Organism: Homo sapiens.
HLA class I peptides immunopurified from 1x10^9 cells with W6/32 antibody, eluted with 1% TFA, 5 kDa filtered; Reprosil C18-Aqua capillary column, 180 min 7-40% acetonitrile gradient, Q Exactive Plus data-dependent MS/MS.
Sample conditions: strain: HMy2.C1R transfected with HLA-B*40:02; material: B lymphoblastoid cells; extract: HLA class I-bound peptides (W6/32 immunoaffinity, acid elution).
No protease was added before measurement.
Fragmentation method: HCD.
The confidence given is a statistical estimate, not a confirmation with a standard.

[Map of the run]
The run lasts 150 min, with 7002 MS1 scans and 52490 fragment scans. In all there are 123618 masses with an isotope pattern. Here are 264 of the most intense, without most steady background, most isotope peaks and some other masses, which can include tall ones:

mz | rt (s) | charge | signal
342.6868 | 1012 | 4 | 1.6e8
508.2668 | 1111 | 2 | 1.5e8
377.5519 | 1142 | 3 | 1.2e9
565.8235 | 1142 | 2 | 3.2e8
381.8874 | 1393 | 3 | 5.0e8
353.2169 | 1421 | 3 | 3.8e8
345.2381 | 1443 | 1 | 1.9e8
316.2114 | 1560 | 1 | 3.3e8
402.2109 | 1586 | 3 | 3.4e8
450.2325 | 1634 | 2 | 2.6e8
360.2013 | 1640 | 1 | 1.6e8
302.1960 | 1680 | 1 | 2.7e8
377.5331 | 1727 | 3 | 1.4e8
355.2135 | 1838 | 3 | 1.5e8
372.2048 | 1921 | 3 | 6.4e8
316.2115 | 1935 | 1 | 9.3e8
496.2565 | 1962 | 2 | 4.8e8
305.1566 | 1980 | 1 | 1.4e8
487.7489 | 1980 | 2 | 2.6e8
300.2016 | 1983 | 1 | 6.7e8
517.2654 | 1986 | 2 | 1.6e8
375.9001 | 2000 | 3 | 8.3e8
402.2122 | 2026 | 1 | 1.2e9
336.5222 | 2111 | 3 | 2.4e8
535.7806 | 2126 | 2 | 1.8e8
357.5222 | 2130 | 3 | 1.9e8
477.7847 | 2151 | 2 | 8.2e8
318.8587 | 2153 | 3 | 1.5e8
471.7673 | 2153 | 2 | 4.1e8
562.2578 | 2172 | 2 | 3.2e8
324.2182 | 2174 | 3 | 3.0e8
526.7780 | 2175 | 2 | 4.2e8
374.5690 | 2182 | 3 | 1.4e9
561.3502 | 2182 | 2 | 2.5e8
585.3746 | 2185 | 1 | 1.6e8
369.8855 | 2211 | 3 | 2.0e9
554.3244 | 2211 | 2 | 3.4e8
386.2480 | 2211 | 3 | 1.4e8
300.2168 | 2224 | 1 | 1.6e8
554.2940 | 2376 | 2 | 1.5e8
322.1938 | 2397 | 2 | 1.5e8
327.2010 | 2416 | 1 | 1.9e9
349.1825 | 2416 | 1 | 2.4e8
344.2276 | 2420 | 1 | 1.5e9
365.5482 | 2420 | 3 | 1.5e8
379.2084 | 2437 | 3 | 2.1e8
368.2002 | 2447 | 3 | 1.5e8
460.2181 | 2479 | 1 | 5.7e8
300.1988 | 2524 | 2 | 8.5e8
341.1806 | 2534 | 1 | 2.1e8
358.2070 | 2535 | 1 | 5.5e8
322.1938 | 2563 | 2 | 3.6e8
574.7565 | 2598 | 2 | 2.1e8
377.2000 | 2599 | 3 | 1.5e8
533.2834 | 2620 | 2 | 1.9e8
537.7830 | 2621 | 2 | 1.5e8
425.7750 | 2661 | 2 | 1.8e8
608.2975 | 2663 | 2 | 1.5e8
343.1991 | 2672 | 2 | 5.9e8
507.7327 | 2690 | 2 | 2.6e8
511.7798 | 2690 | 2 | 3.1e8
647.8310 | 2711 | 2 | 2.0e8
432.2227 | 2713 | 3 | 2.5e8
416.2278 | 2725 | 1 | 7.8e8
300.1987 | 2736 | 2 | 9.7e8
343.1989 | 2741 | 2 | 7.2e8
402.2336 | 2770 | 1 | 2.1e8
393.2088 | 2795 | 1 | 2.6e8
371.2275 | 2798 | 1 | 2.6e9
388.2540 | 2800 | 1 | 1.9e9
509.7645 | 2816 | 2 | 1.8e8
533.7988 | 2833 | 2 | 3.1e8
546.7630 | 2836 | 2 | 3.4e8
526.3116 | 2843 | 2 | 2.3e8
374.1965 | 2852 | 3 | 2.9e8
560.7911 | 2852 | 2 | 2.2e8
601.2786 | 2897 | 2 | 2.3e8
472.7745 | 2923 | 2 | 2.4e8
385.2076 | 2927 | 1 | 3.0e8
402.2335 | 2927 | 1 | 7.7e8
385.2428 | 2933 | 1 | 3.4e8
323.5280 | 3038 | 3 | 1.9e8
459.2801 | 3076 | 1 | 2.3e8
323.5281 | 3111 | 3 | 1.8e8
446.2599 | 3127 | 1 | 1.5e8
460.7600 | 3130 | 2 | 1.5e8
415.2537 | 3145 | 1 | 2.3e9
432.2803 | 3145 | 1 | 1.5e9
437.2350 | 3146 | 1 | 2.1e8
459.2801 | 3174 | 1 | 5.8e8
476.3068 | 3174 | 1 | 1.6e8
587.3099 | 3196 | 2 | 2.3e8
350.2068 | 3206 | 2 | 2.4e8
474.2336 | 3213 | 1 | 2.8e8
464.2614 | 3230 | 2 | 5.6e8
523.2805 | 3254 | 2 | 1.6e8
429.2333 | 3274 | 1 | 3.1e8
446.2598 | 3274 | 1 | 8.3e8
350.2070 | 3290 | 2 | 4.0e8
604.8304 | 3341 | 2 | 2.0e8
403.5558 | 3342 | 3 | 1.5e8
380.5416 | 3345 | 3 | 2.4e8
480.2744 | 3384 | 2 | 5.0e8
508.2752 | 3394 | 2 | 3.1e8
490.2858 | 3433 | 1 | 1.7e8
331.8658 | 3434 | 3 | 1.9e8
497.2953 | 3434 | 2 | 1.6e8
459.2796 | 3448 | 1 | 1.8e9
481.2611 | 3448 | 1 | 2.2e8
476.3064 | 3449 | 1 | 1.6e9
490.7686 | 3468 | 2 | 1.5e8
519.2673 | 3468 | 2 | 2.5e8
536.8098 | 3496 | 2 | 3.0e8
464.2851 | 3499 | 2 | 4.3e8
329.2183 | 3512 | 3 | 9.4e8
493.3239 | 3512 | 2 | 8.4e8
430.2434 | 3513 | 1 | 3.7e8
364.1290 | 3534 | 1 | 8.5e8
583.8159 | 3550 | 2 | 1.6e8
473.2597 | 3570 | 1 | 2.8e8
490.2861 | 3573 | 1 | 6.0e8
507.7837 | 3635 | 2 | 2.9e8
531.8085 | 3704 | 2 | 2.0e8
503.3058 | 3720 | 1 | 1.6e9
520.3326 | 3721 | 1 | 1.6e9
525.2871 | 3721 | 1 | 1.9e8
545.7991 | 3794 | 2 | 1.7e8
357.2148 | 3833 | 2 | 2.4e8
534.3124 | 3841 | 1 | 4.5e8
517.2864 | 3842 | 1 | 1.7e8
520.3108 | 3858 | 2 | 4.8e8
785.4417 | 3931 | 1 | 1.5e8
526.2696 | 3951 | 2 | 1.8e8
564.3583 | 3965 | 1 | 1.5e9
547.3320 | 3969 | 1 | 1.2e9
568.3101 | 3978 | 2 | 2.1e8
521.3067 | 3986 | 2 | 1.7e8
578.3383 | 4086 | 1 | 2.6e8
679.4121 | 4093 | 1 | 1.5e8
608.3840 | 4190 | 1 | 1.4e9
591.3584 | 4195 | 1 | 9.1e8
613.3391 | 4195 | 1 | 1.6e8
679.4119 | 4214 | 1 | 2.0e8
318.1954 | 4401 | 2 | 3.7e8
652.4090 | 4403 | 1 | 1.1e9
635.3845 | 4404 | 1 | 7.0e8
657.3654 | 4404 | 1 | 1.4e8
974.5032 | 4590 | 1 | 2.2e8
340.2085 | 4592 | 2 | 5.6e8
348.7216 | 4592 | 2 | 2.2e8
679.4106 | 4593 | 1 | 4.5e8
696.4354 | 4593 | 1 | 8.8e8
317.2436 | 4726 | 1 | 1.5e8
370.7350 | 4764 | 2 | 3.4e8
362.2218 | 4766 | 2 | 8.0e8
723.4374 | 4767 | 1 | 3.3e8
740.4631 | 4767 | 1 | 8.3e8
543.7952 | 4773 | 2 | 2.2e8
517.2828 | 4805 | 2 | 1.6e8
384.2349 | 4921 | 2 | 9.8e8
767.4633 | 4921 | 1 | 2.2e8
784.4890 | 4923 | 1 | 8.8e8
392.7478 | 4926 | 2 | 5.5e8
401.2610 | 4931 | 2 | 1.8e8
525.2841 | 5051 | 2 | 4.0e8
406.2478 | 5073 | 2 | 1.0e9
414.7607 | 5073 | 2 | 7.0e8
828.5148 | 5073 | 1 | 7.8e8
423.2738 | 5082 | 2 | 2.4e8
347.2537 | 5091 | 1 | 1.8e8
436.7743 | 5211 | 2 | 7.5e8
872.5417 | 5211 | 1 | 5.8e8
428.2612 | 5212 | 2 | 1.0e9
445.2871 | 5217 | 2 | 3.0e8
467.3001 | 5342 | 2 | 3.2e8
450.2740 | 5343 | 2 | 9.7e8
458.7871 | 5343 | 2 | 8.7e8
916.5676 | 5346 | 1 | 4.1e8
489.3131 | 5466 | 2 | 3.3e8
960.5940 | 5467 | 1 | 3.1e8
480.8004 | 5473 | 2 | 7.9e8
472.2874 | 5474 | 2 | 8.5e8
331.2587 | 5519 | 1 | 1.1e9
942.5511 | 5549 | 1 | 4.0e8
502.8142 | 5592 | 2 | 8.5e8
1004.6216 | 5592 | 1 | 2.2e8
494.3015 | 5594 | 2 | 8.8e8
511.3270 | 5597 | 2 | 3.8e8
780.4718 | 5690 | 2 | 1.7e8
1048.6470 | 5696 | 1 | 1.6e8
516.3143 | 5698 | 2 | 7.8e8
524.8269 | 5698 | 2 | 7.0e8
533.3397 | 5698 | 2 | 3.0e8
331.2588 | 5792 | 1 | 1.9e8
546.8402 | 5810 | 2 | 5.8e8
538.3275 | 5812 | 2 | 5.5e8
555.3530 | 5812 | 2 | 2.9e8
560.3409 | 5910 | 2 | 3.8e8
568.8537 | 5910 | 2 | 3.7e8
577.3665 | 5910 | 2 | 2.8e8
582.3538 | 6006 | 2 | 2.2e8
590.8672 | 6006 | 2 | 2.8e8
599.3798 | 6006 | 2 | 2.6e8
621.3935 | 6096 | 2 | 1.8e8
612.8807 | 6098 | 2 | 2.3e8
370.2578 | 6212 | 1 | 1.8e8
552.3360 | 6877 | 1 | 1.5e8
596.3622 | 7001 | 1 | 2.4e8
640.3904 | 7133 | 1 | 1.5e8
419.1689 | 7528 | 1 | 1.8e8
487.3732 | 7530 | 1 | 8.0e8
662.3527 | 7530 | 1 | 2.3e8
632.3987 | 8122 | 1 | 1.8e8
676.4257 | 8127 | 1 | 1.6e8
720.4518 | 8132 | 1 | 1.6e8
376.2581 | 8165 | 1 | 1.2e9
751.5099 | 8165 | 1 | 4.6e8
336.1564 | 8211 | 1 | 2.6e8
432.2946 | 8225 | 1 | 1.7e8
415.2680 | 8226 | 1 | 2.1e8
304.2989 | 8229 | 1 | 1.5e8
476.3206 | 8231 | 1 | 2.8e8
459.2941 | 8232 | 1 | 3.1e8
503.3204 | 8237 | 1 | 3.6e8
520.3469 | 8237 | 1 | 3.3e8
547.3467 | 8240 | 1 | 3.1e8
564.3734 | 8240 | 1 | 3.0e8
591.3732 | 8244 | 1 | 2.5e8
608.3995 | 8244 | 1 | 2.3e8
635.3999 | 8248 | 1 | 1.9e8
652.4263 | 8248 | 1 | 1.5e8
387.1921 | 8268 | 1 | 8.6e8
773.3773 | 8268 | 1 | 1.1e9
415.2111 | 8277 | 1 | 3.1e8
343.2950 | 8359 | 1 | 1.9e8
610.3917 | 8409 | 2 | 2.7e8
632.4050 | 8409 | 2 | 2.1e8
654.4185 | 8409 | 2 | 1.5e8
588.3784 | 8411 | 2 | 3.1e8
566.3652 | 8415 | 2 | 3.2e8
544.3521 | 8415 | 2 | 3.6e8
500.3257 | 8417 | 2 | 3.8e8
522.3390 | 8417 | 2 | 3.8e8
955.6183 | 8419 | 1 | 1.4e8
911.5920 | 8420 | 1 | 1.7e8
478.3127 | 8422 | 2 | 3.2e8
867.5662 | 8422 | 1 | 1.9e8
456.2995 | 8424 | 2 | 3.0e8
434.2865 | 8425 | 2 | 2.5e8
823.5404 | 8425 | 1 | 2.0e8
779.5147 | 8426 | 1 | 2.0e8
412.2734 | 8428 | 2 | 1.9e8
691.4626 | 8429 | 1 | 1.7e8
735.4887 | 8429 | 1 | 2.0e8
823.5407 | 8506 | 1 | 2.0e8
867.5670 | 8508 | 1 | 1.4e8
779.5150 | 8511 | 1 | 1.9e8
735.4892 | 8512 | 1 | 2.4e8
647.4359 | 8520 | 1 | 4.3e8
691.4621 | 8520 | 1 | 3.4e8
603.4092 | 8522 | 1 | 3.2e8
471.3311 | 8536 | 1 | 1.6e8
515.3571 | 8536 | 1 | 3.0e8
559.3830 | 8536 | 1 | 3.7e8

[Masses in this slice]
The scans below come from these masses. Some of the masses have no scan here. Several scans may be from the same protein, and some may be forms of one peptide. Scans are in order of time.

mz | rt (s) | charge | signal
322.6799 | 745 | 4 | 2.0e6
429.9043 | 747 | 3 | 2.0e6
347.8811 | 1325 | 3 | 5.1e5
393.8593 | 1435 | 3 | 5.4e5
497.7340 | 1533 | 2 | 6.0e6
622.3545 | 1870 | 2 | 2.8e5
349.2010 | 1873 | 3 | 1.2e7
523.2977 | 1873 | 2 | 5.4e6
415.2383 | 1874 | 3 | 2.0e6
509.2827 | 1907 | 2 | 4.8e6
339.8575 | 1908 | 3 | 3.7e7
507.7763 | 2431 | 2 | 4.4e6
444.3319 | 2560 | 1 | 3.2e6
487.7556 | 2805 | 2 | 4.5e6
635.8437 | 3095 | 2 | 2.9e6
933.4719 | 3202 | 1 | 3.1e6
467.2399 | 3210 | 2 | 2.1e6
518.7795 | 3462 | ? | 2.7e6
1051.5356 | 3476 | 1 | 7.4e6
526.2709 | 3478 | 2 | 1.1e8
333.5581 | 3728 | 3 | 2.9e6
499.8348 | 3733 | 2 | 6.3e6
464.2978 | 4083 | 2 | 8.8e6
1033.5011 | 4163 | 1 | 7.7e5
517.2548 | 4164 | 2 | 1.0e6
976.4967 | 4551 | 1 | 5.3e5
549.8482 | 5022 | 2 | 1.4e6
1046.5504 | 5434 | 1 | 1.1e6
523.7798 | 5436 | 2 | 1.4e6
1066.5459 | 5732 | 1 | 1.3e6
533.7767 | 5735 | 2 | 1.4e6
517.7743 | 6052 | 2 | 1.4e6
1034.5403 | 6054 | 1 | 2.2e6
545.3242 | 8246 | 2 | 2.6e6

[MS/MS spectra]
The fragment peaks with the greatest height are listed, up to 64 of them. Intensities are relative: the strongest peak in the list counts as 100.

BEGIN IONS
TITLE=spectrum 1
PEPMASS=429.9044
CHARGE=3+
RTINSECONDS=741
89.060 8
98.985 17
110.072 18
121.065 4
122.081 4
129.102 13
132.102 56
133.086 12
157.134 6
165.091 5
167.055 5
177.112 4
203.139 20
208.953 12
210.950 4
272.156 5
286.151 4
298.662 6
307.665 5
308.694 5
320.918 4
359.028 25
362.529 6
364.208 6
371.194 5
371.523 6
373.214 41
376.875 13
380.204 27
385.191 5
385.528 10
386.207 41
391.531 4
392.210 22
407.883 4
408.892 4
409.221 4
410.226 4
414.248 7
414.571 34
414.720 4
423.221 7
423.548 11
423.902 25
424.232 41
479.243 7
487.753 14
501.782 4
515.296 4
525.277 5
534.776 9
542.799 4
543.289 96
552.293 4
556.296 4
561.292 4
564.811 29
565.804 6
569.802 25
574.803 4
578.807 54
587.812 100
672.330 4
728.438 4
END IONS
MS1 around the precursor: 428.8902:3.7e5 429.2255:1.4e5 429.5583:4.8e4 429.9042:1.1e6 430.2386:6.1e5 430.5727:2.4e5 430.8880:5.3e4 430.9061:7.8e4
Peak identities: y1 (132.102) | y2 (203.139) | b2 (286.151) | y5^2 (308.694) | y6-18^2 (364.208) | y6^2 (373.214) | b3 (414.248) | b6^2 (414.720) | prec-18^3 (423.902) | prec-17^3 (424.232) | b7^2 (479.243) | y8^2 (501.782) | a4 (515.296) | b4-18 (525.277) | b8-17^2 (534.776) | b4 (543.289) | b9-18^2 (569.802) | b9^2 (578.807) | b5 (672.330)
Call: REKEEREKAL (near certain, 99%)
Source protein: Bromodomain-containing protein 4 (BRD4, O60885)

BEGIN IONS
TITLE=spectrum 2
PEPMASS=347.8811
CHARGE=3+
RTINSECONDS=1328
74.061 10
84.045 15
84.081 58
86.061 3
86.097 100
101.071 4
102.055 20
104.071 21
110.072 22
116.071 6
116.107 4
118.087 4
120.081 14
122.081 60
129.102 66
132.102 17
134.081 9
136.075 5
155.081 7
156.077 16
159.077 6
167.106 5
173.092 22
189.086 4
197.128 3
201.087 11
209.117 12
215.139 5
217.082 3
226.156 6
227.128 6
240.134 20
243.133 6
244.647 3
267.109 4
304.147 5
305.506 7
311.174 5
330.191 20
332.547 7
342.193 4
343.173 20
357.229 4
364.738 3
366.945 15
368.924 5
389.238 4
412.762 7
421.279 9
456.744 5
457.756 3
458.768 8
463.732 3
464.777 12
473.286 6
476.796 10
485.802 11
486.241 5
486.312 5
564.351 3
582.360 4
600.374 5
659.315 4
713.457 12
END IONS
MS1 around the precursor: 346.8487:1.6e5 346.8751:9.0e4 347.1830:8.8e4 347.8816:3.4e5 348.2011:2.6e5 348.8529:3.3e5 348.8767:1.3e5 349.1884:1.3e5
Peak identities: imm E-18 (84.045) | imm K-17 (84.081) | imm L/I (86.097) | imm E (102.055) | y1 (132.102) | a2 (173.092) | b2 (201.087) | y2-18 (243.133) | b3-18 (311.174) | y6^2 (357.229) | y3 (389.238) | y7-17^2 (412.762) | y7^2 (421.279) | y8-18^2 (476.796) | y8^2 (485.802) | int PKVKE (582.360) | y6 (713.457)
Call: AEKPKVKEI (near certain, 99%)
Source protein: DNA (cytosine-5)-methyltransferase 3A (DNMT3A, Q9Y6K1)

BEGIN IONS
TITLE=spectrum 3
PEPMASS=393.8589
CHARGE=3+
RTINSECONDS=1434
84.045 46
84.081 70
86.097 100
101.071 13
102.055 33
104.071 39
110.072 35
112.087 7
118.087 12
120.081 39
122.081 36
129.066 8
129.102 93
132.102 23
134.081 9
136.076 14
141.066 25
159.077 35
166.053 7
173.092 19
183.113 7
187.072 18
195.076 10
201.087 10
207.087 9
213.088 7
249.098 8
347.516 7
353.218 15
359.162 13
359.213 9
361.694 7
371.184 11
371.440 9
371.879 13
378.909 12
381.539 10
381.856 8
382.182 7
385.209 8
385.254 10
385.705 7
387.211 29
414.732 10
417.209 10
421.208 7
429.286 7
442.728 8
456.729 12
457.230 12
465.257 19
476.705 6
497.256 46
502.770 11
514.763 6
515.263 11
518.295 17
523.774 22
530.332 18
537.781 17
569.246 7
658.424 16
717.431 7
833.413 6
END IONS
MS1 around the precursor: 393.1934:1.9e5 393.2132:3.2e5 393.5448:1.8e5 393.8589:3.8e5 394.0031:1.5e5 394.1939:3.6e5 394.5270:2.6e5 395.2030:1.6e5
Peak identities: imm E-18 (84.045) | imm K-17 (84.081) | imm L/I (86.097) | imm E (102.055) | imm R-17 (112.087) | y1 (132.102) | a2 (159.077) | b2 (187.072) | y6^2 (359.213) | y7-18^2 (414.732) | y8-64^2 (465.257) | y8^2 (497.256) | y4 (518.295) | y6 (717.431)
Call: GEM[Oxidation]EAKTREL (very likely, 85%)
Source protein: Regulator of nonsense transcripts 3A (UPF3A, Q9H1J1)

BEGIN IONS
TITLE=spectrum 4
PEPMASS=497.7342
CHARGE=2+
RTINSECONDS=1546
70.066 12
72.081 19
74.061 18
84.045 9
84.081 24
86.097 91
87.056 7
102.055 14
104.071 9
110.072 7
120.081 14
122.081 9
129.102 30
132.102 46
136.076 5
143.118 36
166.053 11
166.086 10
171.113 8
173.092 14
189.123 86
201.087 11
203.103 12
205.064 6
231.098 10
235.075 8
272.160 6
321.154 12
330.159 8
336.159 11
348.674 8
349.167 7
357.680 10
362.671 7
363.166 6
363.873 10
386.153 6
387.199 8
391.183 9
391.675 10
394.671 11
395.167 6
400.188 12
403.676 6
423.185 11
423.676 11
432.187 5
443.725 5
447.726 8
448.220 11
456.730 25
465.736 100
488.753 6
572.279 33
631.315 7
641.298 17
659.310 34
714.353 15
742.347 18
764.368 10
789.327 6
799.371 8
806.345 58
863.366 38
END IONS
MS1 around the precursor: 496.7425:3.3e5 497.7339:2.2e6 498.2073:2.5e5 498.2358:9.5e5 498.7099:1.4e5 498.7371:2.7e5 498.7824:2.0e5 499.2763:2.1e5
Peak identities: a1 (74.061) | imm E-18 (84.045) | imm L/I (86.097) | imm N (87.056) | imm E (102.055) | y1 (132.102) | y2-18 (171.113) | y2 (189.123) | a2 (203.103) | int M[Oxidation]G (205.064) | b2 (231.098) | int SM[Oxidation] (235.075) | y3-64 (272.160) | b6-18^2 (321.154) | b6^2 (330.159) | y3 (336.159) | b3 (387.199) | b7-18^2 (394.671) | b7-17^2 (395.167) | b7^2 (403.676) | b8-17^2 (423.676) | b8^2 (432.187) | prec-64^2 (465.736) | b5 (572.279) | a6 (631.315) | b6-18 (641.298) | b6 (659.310) | b7-64 (742.347) | y7 (764.368) | b8-64 (799.371) | b7 (806.345) | b8 (863.366)
Call: TERANSM[Oxidation]GL (near certain, 99%)
Source protein: Squalene synthase (FDFT1, P37268)

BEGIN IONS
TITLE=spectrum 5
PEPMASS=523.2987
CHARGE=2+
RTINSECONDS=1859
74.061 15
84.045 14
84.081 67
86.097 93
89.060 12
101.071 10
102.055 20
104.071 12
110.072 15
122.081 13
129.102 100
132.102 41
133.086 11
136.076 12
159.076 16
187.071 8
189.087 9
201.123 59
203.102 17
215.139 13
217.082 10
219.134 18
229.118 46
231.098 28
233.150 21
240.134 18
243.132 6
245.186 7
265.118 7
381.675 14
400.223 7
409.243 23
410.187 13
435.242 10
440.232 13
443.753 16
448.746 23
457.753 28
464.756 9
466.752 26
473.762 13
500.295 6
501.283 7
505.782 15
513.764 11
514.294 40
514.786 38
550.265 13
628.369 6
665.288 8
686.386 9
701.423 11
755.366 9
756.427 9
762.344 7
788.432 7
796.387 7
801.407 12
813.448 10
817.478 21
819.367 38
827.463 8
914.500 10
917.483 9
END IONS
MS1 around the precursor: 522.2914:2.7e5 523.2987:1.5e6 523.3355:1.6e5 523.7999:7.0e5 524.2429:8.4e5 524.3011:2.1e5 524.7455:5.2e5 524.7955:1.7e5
Peak identities: imm T (74.061) | imm E-18 (84.045) | imm K-17 (84.081) | imm L/I (86.097) | imm Q (101.071) | imm E (102.055) | y1 (132.102) | y2-18 (215.139) | y2 (233.150) | b2-18 (240.134) | y4-18 (400.223) | b8-18^2 (448.746) | b8^2 (457.753) | prec-18^2 (514.294) | prec-17^2 (514.786) | b5 (628.369) | b6 (756.427) | b7 (813.448) | b8 (914.500)
Call: KEKLEQGTL (near certain, 99%)
Source protein: Nuclear body protein SP140-like protein (SP140L, Q9H930)

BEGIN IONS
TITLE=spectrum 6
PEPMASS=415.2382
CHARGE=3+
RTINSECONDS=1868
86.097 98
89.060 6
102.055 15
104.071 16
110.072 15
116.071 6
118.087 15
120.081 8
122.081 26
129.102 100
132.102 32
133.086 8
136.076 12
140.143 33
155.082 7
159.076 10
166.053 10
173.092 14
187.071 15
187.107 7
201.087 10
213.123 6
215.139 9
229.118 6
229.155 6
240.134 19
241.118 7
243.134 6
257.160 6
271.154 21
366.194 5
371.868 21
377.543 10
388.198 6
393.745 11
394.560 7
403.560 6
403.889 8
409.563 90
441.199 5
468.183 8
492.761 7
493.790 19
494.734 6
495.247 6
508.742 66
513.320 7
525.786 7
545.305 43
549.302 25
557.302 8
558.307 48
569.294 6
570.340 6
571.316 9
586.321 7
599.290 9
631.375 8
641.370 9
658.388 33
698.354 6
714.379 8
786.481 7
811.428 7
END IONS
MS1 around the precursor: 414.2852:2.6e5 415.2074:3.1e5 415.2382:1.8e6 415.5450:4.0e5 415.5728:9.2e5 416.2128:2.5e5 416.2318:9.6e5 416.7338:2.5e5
Peak identities: imm L/I (86.097) | imm E (102.055) | y1 (132.102) | int EA-28 (173.092) | int EA (201.087) | b2-18 (240.134) | b2-17 (241.118) | y2-17 (243.134) | y6^2 (393.745) | prec-17^3 (409.563) | b4-17 (441.199) | y8^2 (493.790) | y4 (545.305) | y9-18^2 (549.302) | y9^2 (558.307) | b5-17 (569.294) | b5 (586.321) | y5-17 (641.370) | y5 (658.388) | y6 (786.481) | b7-17 (811.428)
Call: KEAEKLERQL (near certain, 99%)
Source protein: Ribosome biogenesis protein NOP53 (NOP53, Q9NZM5)

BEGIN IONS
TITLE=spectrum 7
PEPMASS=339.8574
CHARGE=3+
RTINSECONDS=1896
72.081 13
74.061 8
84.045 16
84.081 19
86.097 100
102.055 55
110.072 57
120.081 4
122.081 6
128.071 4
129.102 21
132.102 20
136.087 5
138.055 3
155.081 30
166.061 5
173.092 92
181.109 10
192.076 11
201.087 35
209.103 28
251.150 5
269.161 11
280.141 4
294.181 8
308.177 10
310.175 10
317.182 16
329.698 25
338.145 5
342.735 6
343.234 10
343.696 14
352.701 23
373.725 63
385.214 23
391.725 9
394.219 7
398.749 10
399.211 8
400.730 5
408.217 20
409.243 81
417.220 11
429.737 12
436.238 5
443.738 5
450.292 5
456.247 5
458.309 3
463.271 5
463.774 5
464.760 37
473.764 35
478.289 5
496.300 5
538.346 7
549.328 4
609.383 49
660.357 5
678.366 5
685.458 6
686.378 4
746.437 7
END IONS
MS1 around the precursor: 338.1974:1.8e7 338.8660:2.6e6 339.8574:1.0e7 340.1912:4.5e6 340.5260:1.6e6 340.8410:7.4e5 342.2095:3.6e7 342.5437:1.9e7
Peak identities: imm E-18 (84.045) | imm L/I (86.097) | imm E (102.055) | imm H (110.072) | y1 (132.102) | a2 (173.092) | int AH-28 (181.109) | b2 (201.087) | int AH (209.103) | y2-18 (251.150) | y2 (269.161) | int AHA (280.141) | int EAH (338.145) | y6^2 (373.725) | y7-17^2 (400.730) | y7^2 (409.243) | int AHAR (436.238) | b8^2 (443.738) | y8-18^2 (464.760) | y8^2 (473.764) | int HARI (478.289) | y4 (538.346) | y5 (609.383) | y6 (746.437)
Call: AEAHARIHL (near certain, 99%)
Source protein: DNA replication licensing factor MCM2 (MCM2, P49736)

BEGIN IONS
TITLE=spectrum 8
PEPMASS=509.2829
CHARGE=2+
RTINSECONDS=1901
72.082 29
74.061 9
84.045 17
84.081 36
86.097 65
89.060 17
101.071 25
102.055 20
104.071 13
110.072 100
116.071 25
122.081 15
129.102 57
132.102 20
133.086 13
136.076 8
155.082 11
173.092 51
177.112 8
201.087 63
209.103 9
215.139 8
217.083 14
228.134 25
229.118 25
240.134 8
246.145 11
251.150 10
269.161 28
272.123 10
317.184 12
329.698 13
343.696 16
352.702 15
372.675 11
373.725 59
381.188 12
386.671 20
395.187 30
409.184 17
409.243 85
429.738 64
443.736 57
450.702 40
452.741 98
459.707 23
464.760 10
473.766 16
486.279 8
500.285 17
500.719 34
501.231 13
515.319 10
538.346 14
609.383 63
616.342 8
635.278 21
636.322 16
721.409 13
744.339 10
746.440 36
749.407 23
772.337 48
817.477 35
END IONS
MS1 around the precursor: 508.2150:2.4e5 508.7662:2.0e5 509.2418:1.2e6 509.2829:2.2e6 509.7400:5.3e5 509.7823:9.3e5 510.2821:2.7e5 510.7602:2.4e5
Same neutral mass as scan 7, at another charge and at about the same time. The peaks in common include scan 7's y1, y2, y4, y5, y6, y6^2, y7^2 and y8^2.
Peak identities: imm E-18 (84.045) | imm L/I (86.097) | imm E (102.055) | imm H (110.072) | y1 (132.102) | a2 (173.092) | b2 (201.087) | int AH (209.103) | y2-18 (251.150) | y2 (269.161) | b3 (272.123) | y6^2 (373.725) | a4 (381.188) | b4 (409.184) | y7^2 (409.243) | b8^2 (443.736) | y8-18^2 (464.760) | y8^2 (473.766) | y4 (538.346) | y5 (609.383) | b6 (636.322) | a7 (721.409) | y6 (746.440) | b7 (749.407) | y7 (817.477)
Call: AEAHARIHL (near certain, 99%)
Source protein: DNA replication licensing factor MCM2 (MCM2, P49736)

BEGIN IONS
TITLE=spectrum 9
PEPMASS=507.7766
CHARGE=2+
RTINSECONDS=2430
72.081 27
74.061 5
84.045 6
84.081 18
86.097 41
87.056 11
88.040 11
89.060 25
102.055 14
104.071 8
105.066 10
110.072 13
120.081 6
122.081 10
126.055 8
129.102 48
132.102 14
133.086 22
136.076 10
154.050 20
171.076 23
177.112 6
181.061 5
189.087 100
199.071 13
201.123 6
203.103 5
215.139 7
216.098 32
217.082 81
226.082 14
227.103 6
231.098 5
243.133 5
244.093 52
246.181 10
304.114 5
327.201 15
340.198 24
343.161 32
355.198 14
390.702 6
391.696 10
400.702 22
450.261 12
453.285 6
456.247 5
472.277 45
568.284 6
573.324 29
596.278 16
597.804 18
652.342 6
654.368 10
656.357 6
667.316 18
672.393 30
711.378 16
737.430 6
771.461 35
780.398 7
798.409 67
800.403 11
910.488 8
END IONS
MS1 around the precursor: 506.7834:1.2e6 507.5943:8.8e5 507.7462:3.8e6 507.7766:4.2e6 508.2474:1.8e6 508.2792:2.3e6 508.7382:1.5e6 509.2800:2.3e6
Peak identities: imm V (72.081) | imm T (74.061) | imm E-18 (84.045) | imm K-17 (84.081) | a1 (87.056) | imm E (102.055) | a2 (216.098) | b2-18 (226.082) | b2 (244.093) | y2 (246.181) | b3 (343.161) | int PEK (355.198) | int TPEK (456.247) | y4 (472.277) | y5 (573.324) | y6 (672.393) | y7 (771.461)
Call: NEVVTPEKV (near certain, 99%)
Source protein: BRCA1-associated RING domain protein 1 (BARD1, Q99728)
Further peaks fit a co-eluting peptide: SESGSNLHAL (2+), giving y1 (132.102) | b2 (217.082) | b3 (304.114) | y3 (340.198) | y4 (453.285) | y7 (711.378) | y8 (798.409)

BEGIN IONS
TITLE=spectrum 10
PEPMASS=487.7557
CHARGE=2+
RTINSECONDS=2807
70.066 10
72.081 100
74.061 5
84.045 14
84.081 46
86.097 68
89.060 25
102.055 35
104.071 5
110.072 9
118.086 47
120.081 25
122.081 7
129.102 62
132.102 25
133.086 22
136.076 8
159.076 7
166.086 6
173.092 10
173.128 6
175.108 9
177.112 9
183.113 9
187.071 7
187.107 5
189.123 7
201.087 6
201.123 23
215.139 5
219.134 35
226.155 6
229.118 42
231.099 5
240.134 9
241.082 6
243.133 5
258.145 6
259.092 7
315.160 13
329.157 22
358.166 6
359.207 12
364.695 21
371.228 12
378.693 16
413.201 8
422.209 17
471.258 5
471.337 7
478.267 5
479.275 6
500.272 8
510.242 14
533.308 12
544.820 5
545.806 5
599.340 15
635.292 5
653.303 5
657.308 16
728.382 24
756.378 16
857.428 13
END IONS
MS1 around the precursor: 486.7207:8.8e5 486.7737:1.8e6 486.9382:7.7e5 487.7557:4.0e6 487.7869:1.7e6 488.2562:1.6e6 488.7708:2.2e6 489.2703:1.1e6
Peak identities: imm V (72.081) | imm E-18 (84.045) | imm K-17 (84.081) | imm L/I (86.097) | imm E (102.055) | y1 (118.086) | y2-18 (229.118) | b2-18 (240.134) | b2 (258.145) | b6^2 (364.695) | b3 (371.228) | b4 (500.272) | b5 (599.340) | b6 (728.382) | b7 (857.428)
Call: KEIEVEEV (near certain, 98%)
Source protein: Mitogen-activated protein kinase kinase kinase 7 (MAP3K7, O43318)

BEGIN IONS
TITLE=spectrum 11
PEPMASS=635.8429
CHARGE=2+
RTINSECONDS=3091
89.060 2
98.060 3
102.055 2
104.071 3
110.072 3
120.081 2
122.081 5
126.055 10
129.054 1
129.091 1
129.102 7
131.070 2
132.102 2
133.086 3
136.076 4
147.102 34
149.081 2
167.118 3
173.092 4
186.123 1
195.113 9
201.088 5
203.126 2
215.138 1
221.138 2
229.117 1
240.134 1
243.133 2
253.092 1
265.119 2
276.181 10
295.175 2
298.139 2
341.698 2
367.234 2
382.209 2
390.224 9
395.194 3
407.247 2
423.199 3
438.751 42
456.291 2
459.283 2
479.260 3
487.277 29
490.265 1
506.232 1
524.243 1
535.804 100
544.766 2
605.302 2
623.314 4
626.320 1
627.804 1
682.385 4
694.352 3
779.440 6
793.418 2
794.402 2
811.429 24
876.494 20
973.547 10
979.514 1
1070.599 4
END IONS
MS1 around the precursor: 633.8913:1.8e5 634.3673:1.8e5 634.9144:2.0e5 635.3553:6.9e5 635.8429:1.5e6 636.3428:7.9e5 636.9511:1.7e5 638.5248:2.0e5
Peak identities: imm E (102.055) | y1 (132.102) | int PP-28 (167.118) | a2 (173.092) | int PP (195.113) | b2 (201.088) | b3 (298.139) | y6^2 (341.698) | y7^2 (390.224) | b4 (395.194) | y8^2 (438.751) | y4 (456.291) | y9^2 (487.277) | y10^2 (535.804) | y6 (682.385) | y7 (779.440) | y8 (876.494) | y9 (973.547) | y10 (1070.599)
Call: AEPPPPPEPARI (very likely, 95%)
Source protein: CD99 antigen-like protein 2 (CD99L2, Q8TCZ2)

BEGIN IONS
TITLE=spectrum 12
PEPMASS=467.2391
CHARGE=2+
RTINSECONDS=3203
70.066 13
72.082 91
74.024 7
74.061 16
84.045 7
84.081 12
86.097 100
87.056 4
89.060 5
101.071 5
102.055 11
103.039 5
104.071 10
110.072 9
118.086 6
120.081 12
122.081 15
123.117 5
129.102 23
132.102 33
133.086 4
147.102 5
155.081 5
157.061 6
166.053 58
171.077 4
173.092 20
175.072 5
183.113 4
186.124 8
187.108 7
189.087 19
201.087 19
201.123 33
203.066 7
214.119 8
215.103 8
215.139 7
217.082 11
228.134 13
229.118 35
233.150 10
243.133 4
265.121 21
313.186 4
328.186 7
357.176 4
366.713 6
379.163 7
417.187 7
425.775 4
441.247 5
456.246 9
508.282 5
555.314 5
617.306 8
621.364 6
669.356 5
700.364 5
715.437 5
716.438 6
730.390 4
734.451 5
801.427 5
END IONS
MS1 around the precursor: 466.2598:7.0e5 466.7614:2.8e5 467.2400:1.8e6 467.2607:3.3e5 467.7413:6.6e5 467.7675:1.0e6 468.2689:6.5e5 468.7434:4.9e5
Peak identities: imm V (72.082) | imm E-18 (84.045) | imm N (87.056) | imm Q (101.071) | imm E (102.055) | y1 (166.053) | a2 (201.123) | b2 (229.118) | y2 (265.121) | int VNV (313.186) | b3 (328.186) | int EVQ (357.176) | y3 (379.163) | int VQVN (441.247) | b4 (456.246) | b5 (555.314) | b6 (669.356)
Call: VEVQVNVM[Oxidation] (very likely, 90%); LDNLVNVM[Oxidation] (long shot, 5%)
Source protein: Cytosolic acyl coenzyme A thioester hydrolase (ACOT7, O00154)

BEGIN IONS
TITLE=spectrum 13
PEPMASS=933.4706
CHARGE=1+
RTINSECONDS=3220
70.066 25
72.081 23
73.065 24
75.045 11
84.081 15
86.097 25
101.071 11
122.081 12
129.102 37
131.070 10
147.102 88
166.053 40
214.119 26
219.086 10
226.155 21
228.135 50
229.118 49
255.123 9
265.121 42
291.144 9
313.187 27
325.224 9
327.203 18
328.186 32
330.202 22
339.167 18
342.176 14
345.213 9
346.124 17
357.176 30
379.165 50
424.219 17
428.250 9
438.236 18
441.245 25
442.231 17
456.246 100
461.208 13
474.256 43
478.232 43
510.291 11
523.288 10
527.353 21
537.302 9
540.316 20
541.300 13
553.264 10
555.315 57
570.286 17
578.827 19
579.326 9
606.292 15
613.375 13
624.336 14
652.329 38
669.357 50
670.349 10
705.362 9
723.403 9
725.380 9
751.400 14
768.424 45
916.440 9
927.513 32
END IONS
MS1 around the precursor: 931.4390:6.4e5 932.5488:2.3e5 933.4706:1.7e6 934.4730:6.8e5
Same neutral mass as scan 12, at another charge and at about the same time. Recurring here: that scan's b2, b3, b4, b5, b6, y1, y2 and y3.
Peak identities: imm V (72.081) | imm Q (101.071) | y1 (166.053) | int VN (214.119) | int VQ (228.135) | b2 (229.118) | y2 (265.121) | int VNV (313.187) | int VQV (327.203) | b3 (328.186) | int EVQ-18 (339.167) | int QVN (342.176) | int EVQ (357.176) | y3 (379.165) | a4 (428.250) | b4-18 (438.236) | int VQVN (441.245) | b4 (456.246) | y4-17 (461.208) | y4 (478.232) | b5-18 (537.302) | b5 (555.315) | y5 (606.292) | b6-17 (652.329) | b6 (669.357) | y6 (705.362) | b7-17 (751.400) | b7 (768.424) | prec-17 (916.440)
Call: VEVQVNVM[Oxidation] (near certain, 99%)
Source protein: Cytosolic acyl coenzyme A thioester hydrolase (ACOT7, O00154)

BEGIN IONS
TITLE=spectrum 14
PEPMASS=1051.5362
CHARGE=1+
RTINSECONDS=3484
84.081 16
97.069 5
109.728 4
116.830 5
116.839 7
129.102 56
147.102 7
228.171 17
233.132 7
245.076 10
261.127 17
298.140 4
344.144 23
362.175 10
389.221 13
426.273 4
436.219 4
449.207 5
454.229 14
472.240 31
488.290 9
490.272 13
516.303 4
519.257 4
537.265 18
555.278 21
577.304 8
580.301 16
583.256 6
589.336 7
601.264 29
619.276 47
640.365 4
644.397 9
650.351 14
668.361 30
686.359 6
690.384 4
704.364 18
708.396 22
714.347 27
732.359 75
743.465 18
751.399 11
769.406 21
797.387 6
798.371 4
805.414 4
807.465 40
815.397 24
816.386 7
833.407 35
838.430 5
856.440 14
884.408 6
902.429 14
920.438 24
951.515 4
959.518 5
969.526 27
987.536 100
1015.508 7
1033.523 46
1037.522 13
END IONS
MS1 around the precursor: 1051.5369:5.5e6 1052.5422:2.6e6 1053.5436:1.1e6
Peak identities: imm K-17 (84.081) | int VK (228.171) | int M[Oxidation]I-28 (233.132) | b2 (245.076) | int M[Oxidation]I (261.127) | b3 (344.144) | int M[Oxidation]IT (362.175) | int KM[Oxidation]I (389.221) | int M[Oxidation]ITS (449.207) | b4-18 (454.229) | b4 (472.240) | int VKM[Oxidation]I (488.290) | int KM[Oxidation]IT (490.272) | y5-64 (516.303) | b5-64 (555.278) | y5 (580.301) | b5-18 (601.264) | b5 (619.276) | y6-64 (644.397) | b6-64 (668.361) | y6-18 (690.384) | a6 (704.364) | y6 (708.396) | b6-18 (714.347) | b6 (732.359) | y7-64 (743.465) | b7-64 (769.406) | a7 (805.414) | y7 (807.465) | b7-18 (815.397) | b7-17 (816.386) | b7 (833.407) | b8-64 (856.440) | b8-18 (902.429) | b8 (920.438) | prec-64 (987.536) | prec-18 (1033.523)
Call: EDVKM[Oxidation]ITSL (near certain, 99%)
Source protein: DNA replication licensing factor MCM2 (MCM2, P49736)

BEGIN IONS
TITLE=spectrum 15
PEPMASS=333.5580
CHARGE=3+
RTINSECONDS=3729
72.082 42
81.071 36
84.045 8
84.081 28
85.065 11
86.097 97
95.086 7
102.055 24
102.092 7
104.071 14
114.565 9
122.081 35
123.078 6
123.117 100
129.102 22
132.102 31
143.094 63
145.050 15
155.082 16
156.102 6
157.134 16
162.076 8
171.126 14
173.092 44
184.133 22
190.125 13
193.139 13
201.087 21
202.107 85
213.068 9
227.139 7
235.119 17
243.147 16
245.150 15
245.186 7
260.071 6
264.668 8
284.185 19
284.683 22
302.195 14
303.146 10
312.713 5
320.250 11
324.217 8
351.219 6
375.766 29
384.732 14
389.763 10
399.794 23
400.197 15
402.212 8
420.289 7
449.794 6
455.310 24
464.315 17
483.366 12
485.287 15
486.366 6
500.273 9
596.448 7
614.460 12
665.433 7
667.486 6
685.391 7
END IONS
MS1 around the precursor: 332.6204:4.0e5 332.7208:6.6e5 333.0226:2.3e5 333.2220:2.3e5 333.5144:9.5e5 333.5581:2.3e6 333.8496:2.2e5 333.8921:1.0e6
Peak identities: imm E-18 (84.045) | imm K-17 (84.081) | imm L/I (86.097) | imm E (102.055) | y1 (132.102) | a2 (173.092) | b2 (201.087) | y2 (245.186) | y7^2 (399.794) | y8-18^2 (455.310) | y8^2 (464.315) | int LKKL (483.366) | y4 (486.366) | y5 (614.460)
Call: AEALKKLIL (near certain, 99%)
Source protein: DNA replication licensing factor MCM4 (MCM4, P33991)

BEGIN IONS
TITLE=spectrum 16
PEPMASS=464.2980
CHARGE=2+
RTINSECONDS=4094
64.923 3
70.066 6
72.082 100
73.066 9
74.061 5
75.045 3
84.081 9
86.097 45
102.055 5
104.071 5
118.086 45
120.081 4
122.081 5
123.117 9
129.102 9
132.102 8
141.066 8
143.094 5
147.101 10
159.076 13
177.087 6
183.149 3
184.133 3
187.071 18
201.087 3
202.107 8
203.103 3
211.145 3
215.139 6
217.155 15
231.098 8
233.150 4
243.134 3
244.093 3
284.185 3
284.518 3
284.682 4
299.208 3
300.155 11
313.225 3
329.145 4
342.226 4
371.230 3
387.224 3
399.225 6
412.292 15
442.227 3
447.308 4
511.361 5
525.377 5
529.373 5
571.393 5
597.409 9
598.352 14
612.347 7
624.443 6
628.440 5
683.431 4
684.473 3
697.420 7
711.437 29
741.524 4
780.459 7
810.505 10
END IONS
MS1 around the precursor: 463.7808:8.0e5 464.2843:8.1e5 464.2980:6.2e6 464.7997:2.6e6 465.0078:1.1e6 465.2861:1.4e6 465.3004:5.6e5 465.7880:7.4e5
Peak identities: imm V (72.082) | imm K-17 (84.081) | imm L/I (86.097) | imm E (102.055) | y1 (118.086) | a2 (159.076) | b2 (187.071) | int EL-28 (215.139) | y2 (217.155) | int EL (243.134) | int VKA (299.208) | b3 (300.155) | int KAI (313.225) | a4 (371.230) | b4 (399.225) | int LVKA (412.292) | y5 (529.373) | b6 (598.352) | y6 (628.440) | b7 (711.437) | y7 (741.524) | b8 (810.505)
Call: GELVKAIVV (near certain, 99%)
Source protein: Polyamine-transporting ATPase 13A3 (ATP13A3, Q9H7F0)

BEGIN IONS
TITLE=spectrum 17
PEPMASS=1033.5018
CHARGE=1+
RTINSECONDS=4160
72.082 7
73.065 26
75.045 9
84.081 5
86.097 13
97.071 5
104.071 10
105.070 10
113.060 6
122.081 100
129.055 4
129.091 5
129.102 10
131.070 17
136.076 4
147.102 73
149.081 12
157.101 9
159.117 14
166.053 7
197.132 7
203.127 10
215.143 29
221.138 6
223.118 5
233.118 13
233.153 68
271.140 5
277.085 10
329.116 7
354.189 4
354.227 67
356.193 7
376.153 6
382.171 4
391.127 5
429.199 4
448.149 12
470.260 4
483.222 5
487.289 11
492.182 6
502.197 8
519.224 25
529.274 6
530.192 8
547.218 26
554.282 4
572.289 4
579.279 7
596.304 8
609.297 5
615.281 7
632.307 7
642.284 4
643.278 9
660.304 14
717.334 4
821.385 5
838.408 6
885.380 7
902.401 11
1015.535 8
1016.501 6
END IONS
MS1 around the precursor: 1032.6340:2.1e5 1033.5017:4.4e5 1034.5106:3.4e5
Peak identities: imm V (72.082) | imm L/I (86.097) | b2 (277.085) | y4-18 (356.193) | b3 (391.127) | b4 (448.149) | y5-17 (470.260) | b5-64 (483.222) | y5 (487.289) | a5 (519.224) | b5-17 (530.192) | b5 (547.218) | b6-64 (596.304) | a6 (632.307) | b6-18 (642.284) | b6-17 (643.278) | b6 (660.304) | b9-64 (838.408) | b9-17 (885.380) | b9 (902.401)
Call: M[Oxidation]ENGVLGNAL (near certain, 99%)
Source protein: Nuclear autoantigenic sperm protein (NASP, P49321)

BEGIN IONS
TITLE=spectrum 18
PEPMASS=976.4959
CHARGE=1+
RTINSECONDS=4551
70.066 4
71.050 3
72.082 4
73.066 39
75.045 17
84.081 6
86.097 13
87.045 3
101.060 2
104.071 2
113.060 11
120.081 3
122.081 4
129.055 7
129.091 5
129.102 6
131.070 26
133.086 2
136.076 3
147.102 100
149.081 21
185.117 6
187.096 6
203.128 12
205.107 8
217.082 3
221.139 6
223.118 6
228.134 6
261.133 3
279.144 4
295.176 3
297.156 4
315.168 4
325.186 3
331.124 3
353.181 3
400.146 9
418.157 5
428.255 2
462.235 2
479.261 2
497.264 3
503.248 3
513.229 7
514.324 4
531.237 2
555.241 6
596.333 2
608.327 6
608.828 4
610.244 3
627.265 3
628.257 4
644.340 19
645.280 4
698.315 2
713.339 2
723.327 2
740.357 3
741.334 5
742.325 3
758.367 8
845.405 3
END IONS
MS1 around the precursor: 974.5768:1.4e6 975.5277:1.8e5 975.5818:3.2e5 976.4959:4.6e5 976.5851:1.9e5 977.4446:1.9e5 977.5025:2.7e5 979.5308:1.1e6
Peak identities: imm L/I (86.097) | b2 (217.082) | b3 (331.124) | b4-18 (400.146) | b4 (418.157) | y4-18 (428.255) | a5 (503.248) | b5-18 (513.229) | b5 (531.237) | b6-18 (627.265) | b6-17 (628.257) | b6 (645.280) | b7-18 (740.357) | b7-17 (741.334) | b7 (758.367) | b8 (845.405)
Call: SENSINLSI (near certain, 99%)
Source protein: RecQ-mediated genome instability protein 1 (RMI1, Q9H9A7)

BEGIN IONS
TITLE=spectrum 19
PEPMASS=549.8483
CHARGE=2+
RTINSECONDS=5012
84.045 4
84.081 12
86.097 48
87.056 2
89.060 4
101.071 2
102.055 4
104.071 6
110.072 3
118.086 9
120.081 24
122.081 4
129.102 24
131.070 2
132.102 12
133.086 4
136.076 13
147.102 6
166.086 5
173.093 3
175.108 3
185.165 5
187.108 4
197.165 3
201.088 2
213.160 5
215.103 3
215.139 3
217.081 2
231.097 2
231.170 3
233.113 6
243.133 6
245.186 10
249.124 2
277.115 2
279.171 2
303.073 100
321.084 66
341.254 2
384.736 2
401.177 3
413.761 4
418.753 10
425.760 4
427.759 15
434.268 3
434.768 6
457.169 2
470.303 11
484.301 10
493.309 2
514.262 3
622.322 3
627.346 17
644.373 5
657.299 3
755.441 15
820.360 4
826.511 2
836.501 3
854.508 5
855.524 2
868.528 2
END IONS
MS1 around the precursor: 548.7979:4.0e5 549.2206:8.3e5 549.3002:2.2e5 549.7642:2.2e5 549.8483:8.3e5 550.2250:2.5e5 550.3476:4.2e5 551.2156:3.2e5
Peak identities: -
Call: no confident match

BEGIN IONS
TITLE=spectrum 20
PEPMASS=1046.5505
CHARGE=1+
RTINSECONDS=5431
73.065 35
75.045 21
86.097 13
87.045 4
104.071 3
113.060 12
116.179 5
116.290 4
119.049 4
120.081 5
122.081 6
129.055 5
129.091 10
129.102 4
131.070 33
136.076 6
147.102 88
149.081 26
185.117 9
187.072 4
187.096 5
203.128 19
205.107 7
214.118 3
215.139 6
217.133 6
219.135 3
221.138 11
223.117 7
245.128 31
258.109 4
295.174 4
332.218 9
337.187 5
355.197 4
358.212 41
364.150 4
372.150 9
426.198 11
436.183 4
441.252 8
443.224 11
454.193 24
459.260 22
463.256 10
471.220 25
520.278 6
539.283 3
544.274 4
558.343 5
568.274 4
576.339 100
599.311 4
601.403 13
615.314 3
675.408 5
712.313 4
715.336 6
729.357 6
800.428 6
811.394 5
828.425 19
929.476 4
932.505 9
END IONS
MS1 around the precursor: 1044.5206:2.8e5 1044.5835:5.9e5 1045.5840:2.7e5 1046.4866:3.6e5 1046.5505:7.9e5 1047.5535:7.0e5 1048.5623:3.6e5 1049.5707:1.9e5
Peak identities: imm L/I (86.097) | imm F (120.081) | b2 (187.072) | y2 (219.135) | b3 (258.109) | y3 (332.218) | int PFI (358.212) | b4 (372.150) | a5 (443.224) | b5-17 (454.193) | int PFIT (459.260) | b5 (471.220) | b6 (568.274) | y5 (576.339) | y6 (675.408) | b7 (715.336) | a8 (800.428) | b8-17 (811.394) | b8 (828.425) | b9 (929.476)
Call: GEANVPFITV (near certain, 99%)
Source protein: Mitochondrial inner membrane m-AAA protease component AFG3L2 (AFG3L2, Q9Y4W6)

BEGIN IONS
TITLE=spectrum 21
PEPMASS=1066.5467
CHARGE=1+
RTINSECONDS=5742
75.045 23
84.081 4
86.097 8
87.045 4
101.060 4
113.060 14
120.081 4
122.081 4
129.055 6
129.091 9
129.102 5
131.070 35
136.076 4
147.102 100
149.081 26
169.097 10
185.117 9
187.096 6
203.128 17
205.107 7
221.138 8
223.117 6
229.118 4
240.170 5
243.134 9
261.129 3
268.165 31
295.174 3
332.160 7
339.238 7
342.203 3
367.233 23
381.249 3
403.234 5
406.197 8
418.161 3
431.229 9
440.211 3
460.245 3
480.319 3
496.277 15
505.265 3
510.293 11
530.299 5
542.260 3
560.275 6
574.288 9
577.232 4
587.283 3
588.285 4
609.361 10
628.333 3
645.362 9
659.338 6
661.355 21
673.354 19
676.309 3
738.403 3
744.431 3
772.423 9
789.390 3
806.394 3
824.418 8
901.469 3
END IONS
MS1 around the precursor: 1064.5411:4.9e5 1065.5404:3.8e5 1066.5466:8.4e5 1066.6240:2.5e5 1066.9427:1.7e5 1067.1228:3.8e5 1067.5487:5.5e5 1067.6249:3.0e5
Peak identities: imm L/I (86.097) | imm F (120.081) | imm Y (136.076) | b2 (243.134) | b3 (406.197) | b5 (574.288) | a6 (645.362) | y6 (661.355) | b6 (673.354) | a7 (744.431) | b7 (772.423) | y7 (824.418) | b8 (901.469)
Call: LEYPAVVEF (near certain, 99%)
Source protein: Regulator of nonsense transcripts 3A (UPF3A, Q9H1J1)

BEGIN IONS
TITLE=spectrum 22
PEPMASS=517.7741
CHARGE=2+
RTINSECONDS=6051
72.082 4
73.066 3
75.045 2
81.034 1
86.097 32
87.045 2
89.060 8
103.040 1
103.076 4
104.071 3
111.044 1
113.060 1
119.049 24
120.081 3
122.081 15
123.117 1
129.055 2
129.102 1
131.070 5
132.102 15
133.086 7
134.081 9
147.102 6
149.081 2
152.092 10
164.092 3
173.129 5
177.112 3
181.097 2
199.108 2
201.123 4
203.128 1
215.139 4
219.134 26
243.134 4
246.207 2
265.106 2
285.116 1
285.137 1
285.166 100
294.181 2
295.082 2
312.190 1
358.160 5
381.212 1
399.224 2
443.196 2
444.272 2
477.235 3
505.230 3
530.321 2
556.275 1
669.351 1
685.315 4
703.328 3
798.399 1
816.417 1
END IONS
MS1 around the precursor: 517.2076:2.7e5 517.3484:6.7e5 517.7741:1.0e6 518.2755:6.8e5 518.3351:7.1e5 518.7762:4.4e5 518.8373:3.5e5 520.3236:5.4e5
Peak identities: imm L/I (86.097) | imm F (120.081) | y1 (132.102) | y2-18 (201.123) | a2 (215.139) | y2 (219.134) | b2 (243.134) | int PTI-18 (294.181) | int PTI (312.190) | b3 (358.160) | int PTIS (399.224) | a4 (477.235) | b4 (505.230) | y5 (530.321) | b6-18 (685.315) | b6 (703.328) | b7-18 (798.399) | b7 (816.417)
Call: LEDFPTISL (near certain, 99%)
Source protein: Squalene synthase (FDFT1, P37268)

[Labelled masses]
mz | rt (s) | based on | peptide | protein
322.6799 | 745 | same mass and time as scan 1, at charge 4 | REKEEREKAL | BRD4
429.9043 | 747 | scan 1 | REKEEREKAL | BRD4
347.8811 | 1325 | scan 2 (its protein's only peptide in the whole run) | AEKPKVKEI | DNMT3A (rests on one peptide)
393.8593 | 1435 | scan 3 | GEM[Oxidation]EAKTREL | UPF3A
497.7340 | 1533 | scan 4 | TERANSM[Oxidation]GL | FDFT1
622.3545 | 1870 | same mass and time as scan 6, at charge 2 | KEAEKLERQL | NOP53
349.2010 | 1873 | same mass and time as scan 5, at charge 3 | KEKLEQGTL | SP140L
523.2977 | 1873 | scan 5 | KEKLEQGTL | SP140L
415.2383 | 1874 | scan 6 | KEAEKLERQL | NOP53
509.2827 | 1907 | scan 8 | AEAHARIHL | MCM2
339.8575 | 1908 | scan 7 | AEAHARIHL | MCM2
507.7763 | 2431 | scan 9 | NEVVTPEKV | BARD1
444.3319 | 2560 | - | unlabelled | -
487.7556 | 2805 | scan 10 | KEIEVEEV | MAP3K7
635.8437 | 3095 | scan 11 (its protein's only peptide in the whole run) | AEPPPPPEPARI | CD99L2 (rests on one peptide)
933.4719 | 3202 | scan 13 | VEVQVNVM[Oxidation] | ACOT7
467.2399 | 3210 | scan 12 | VEVQVNVM[Oxidation] | ACOT7
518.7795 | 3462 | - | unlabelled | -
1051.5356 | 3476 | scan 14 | EDVKM[Oxidation]ITSL | MCM2
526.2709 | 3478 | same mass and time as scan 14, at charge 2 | EDVKM[Oxidation]ITSL | MCM2
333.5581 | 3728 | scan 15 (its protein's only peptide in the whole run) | AEALKKLIL | MCM4 (rests on one peptide)
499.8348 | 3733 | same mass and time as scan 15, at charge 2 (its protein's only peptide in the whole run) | AEALKKLIL | MCM4 (rests on one peptide)
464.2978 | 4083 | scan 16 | GELVKAIVV | ATP13A3
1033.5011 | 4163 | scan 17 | M[Oxidation]ENGVLGNAL | NASP
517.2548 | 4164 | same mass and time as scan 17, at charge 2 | M[Oxidation]ENGVLGNAL | NASP
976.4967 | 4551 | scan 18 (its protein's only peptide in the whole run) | SENSINLSI | RMI1 (rests on one peptide)
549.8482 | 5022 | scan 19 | unlabelled | -
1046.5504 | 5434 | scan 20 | GEANVPFITV | AFG3L2
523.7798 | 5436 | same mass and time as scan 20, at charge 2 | GEANVPFITV | AFG3L2
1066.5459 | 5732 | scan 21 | LEYPAVVEF | UPF3A
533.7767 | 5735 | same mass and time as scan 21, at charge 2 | LEYPAVVEF | UPF3A
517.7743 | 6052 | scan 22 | LEDFPTISL | FDFT1
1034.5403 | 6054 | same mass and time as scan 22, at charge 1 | LEDFPTISL | FDFT1
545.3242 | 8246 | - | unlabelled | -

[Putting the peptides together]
- Scans 3 and 21: 2 peptides of Regulator of nonsense transcripts 3A (UPF3A, Q9H1J1). These scans cover residues 142-150 and 200-209 of its 476 residues.
- Scans 4 and 22: 2 peptides of Squalene synthase (FDFT1, P37268). These scans cover residues 122-130 and 201-209 of its 417 residues.
- Scans 7, 8 and 14: 2 peptides of DNA replication licensing factor MCM2 (MCM2, P49736). These scans cover residues 459-467 and 774-782 of its 904 residues.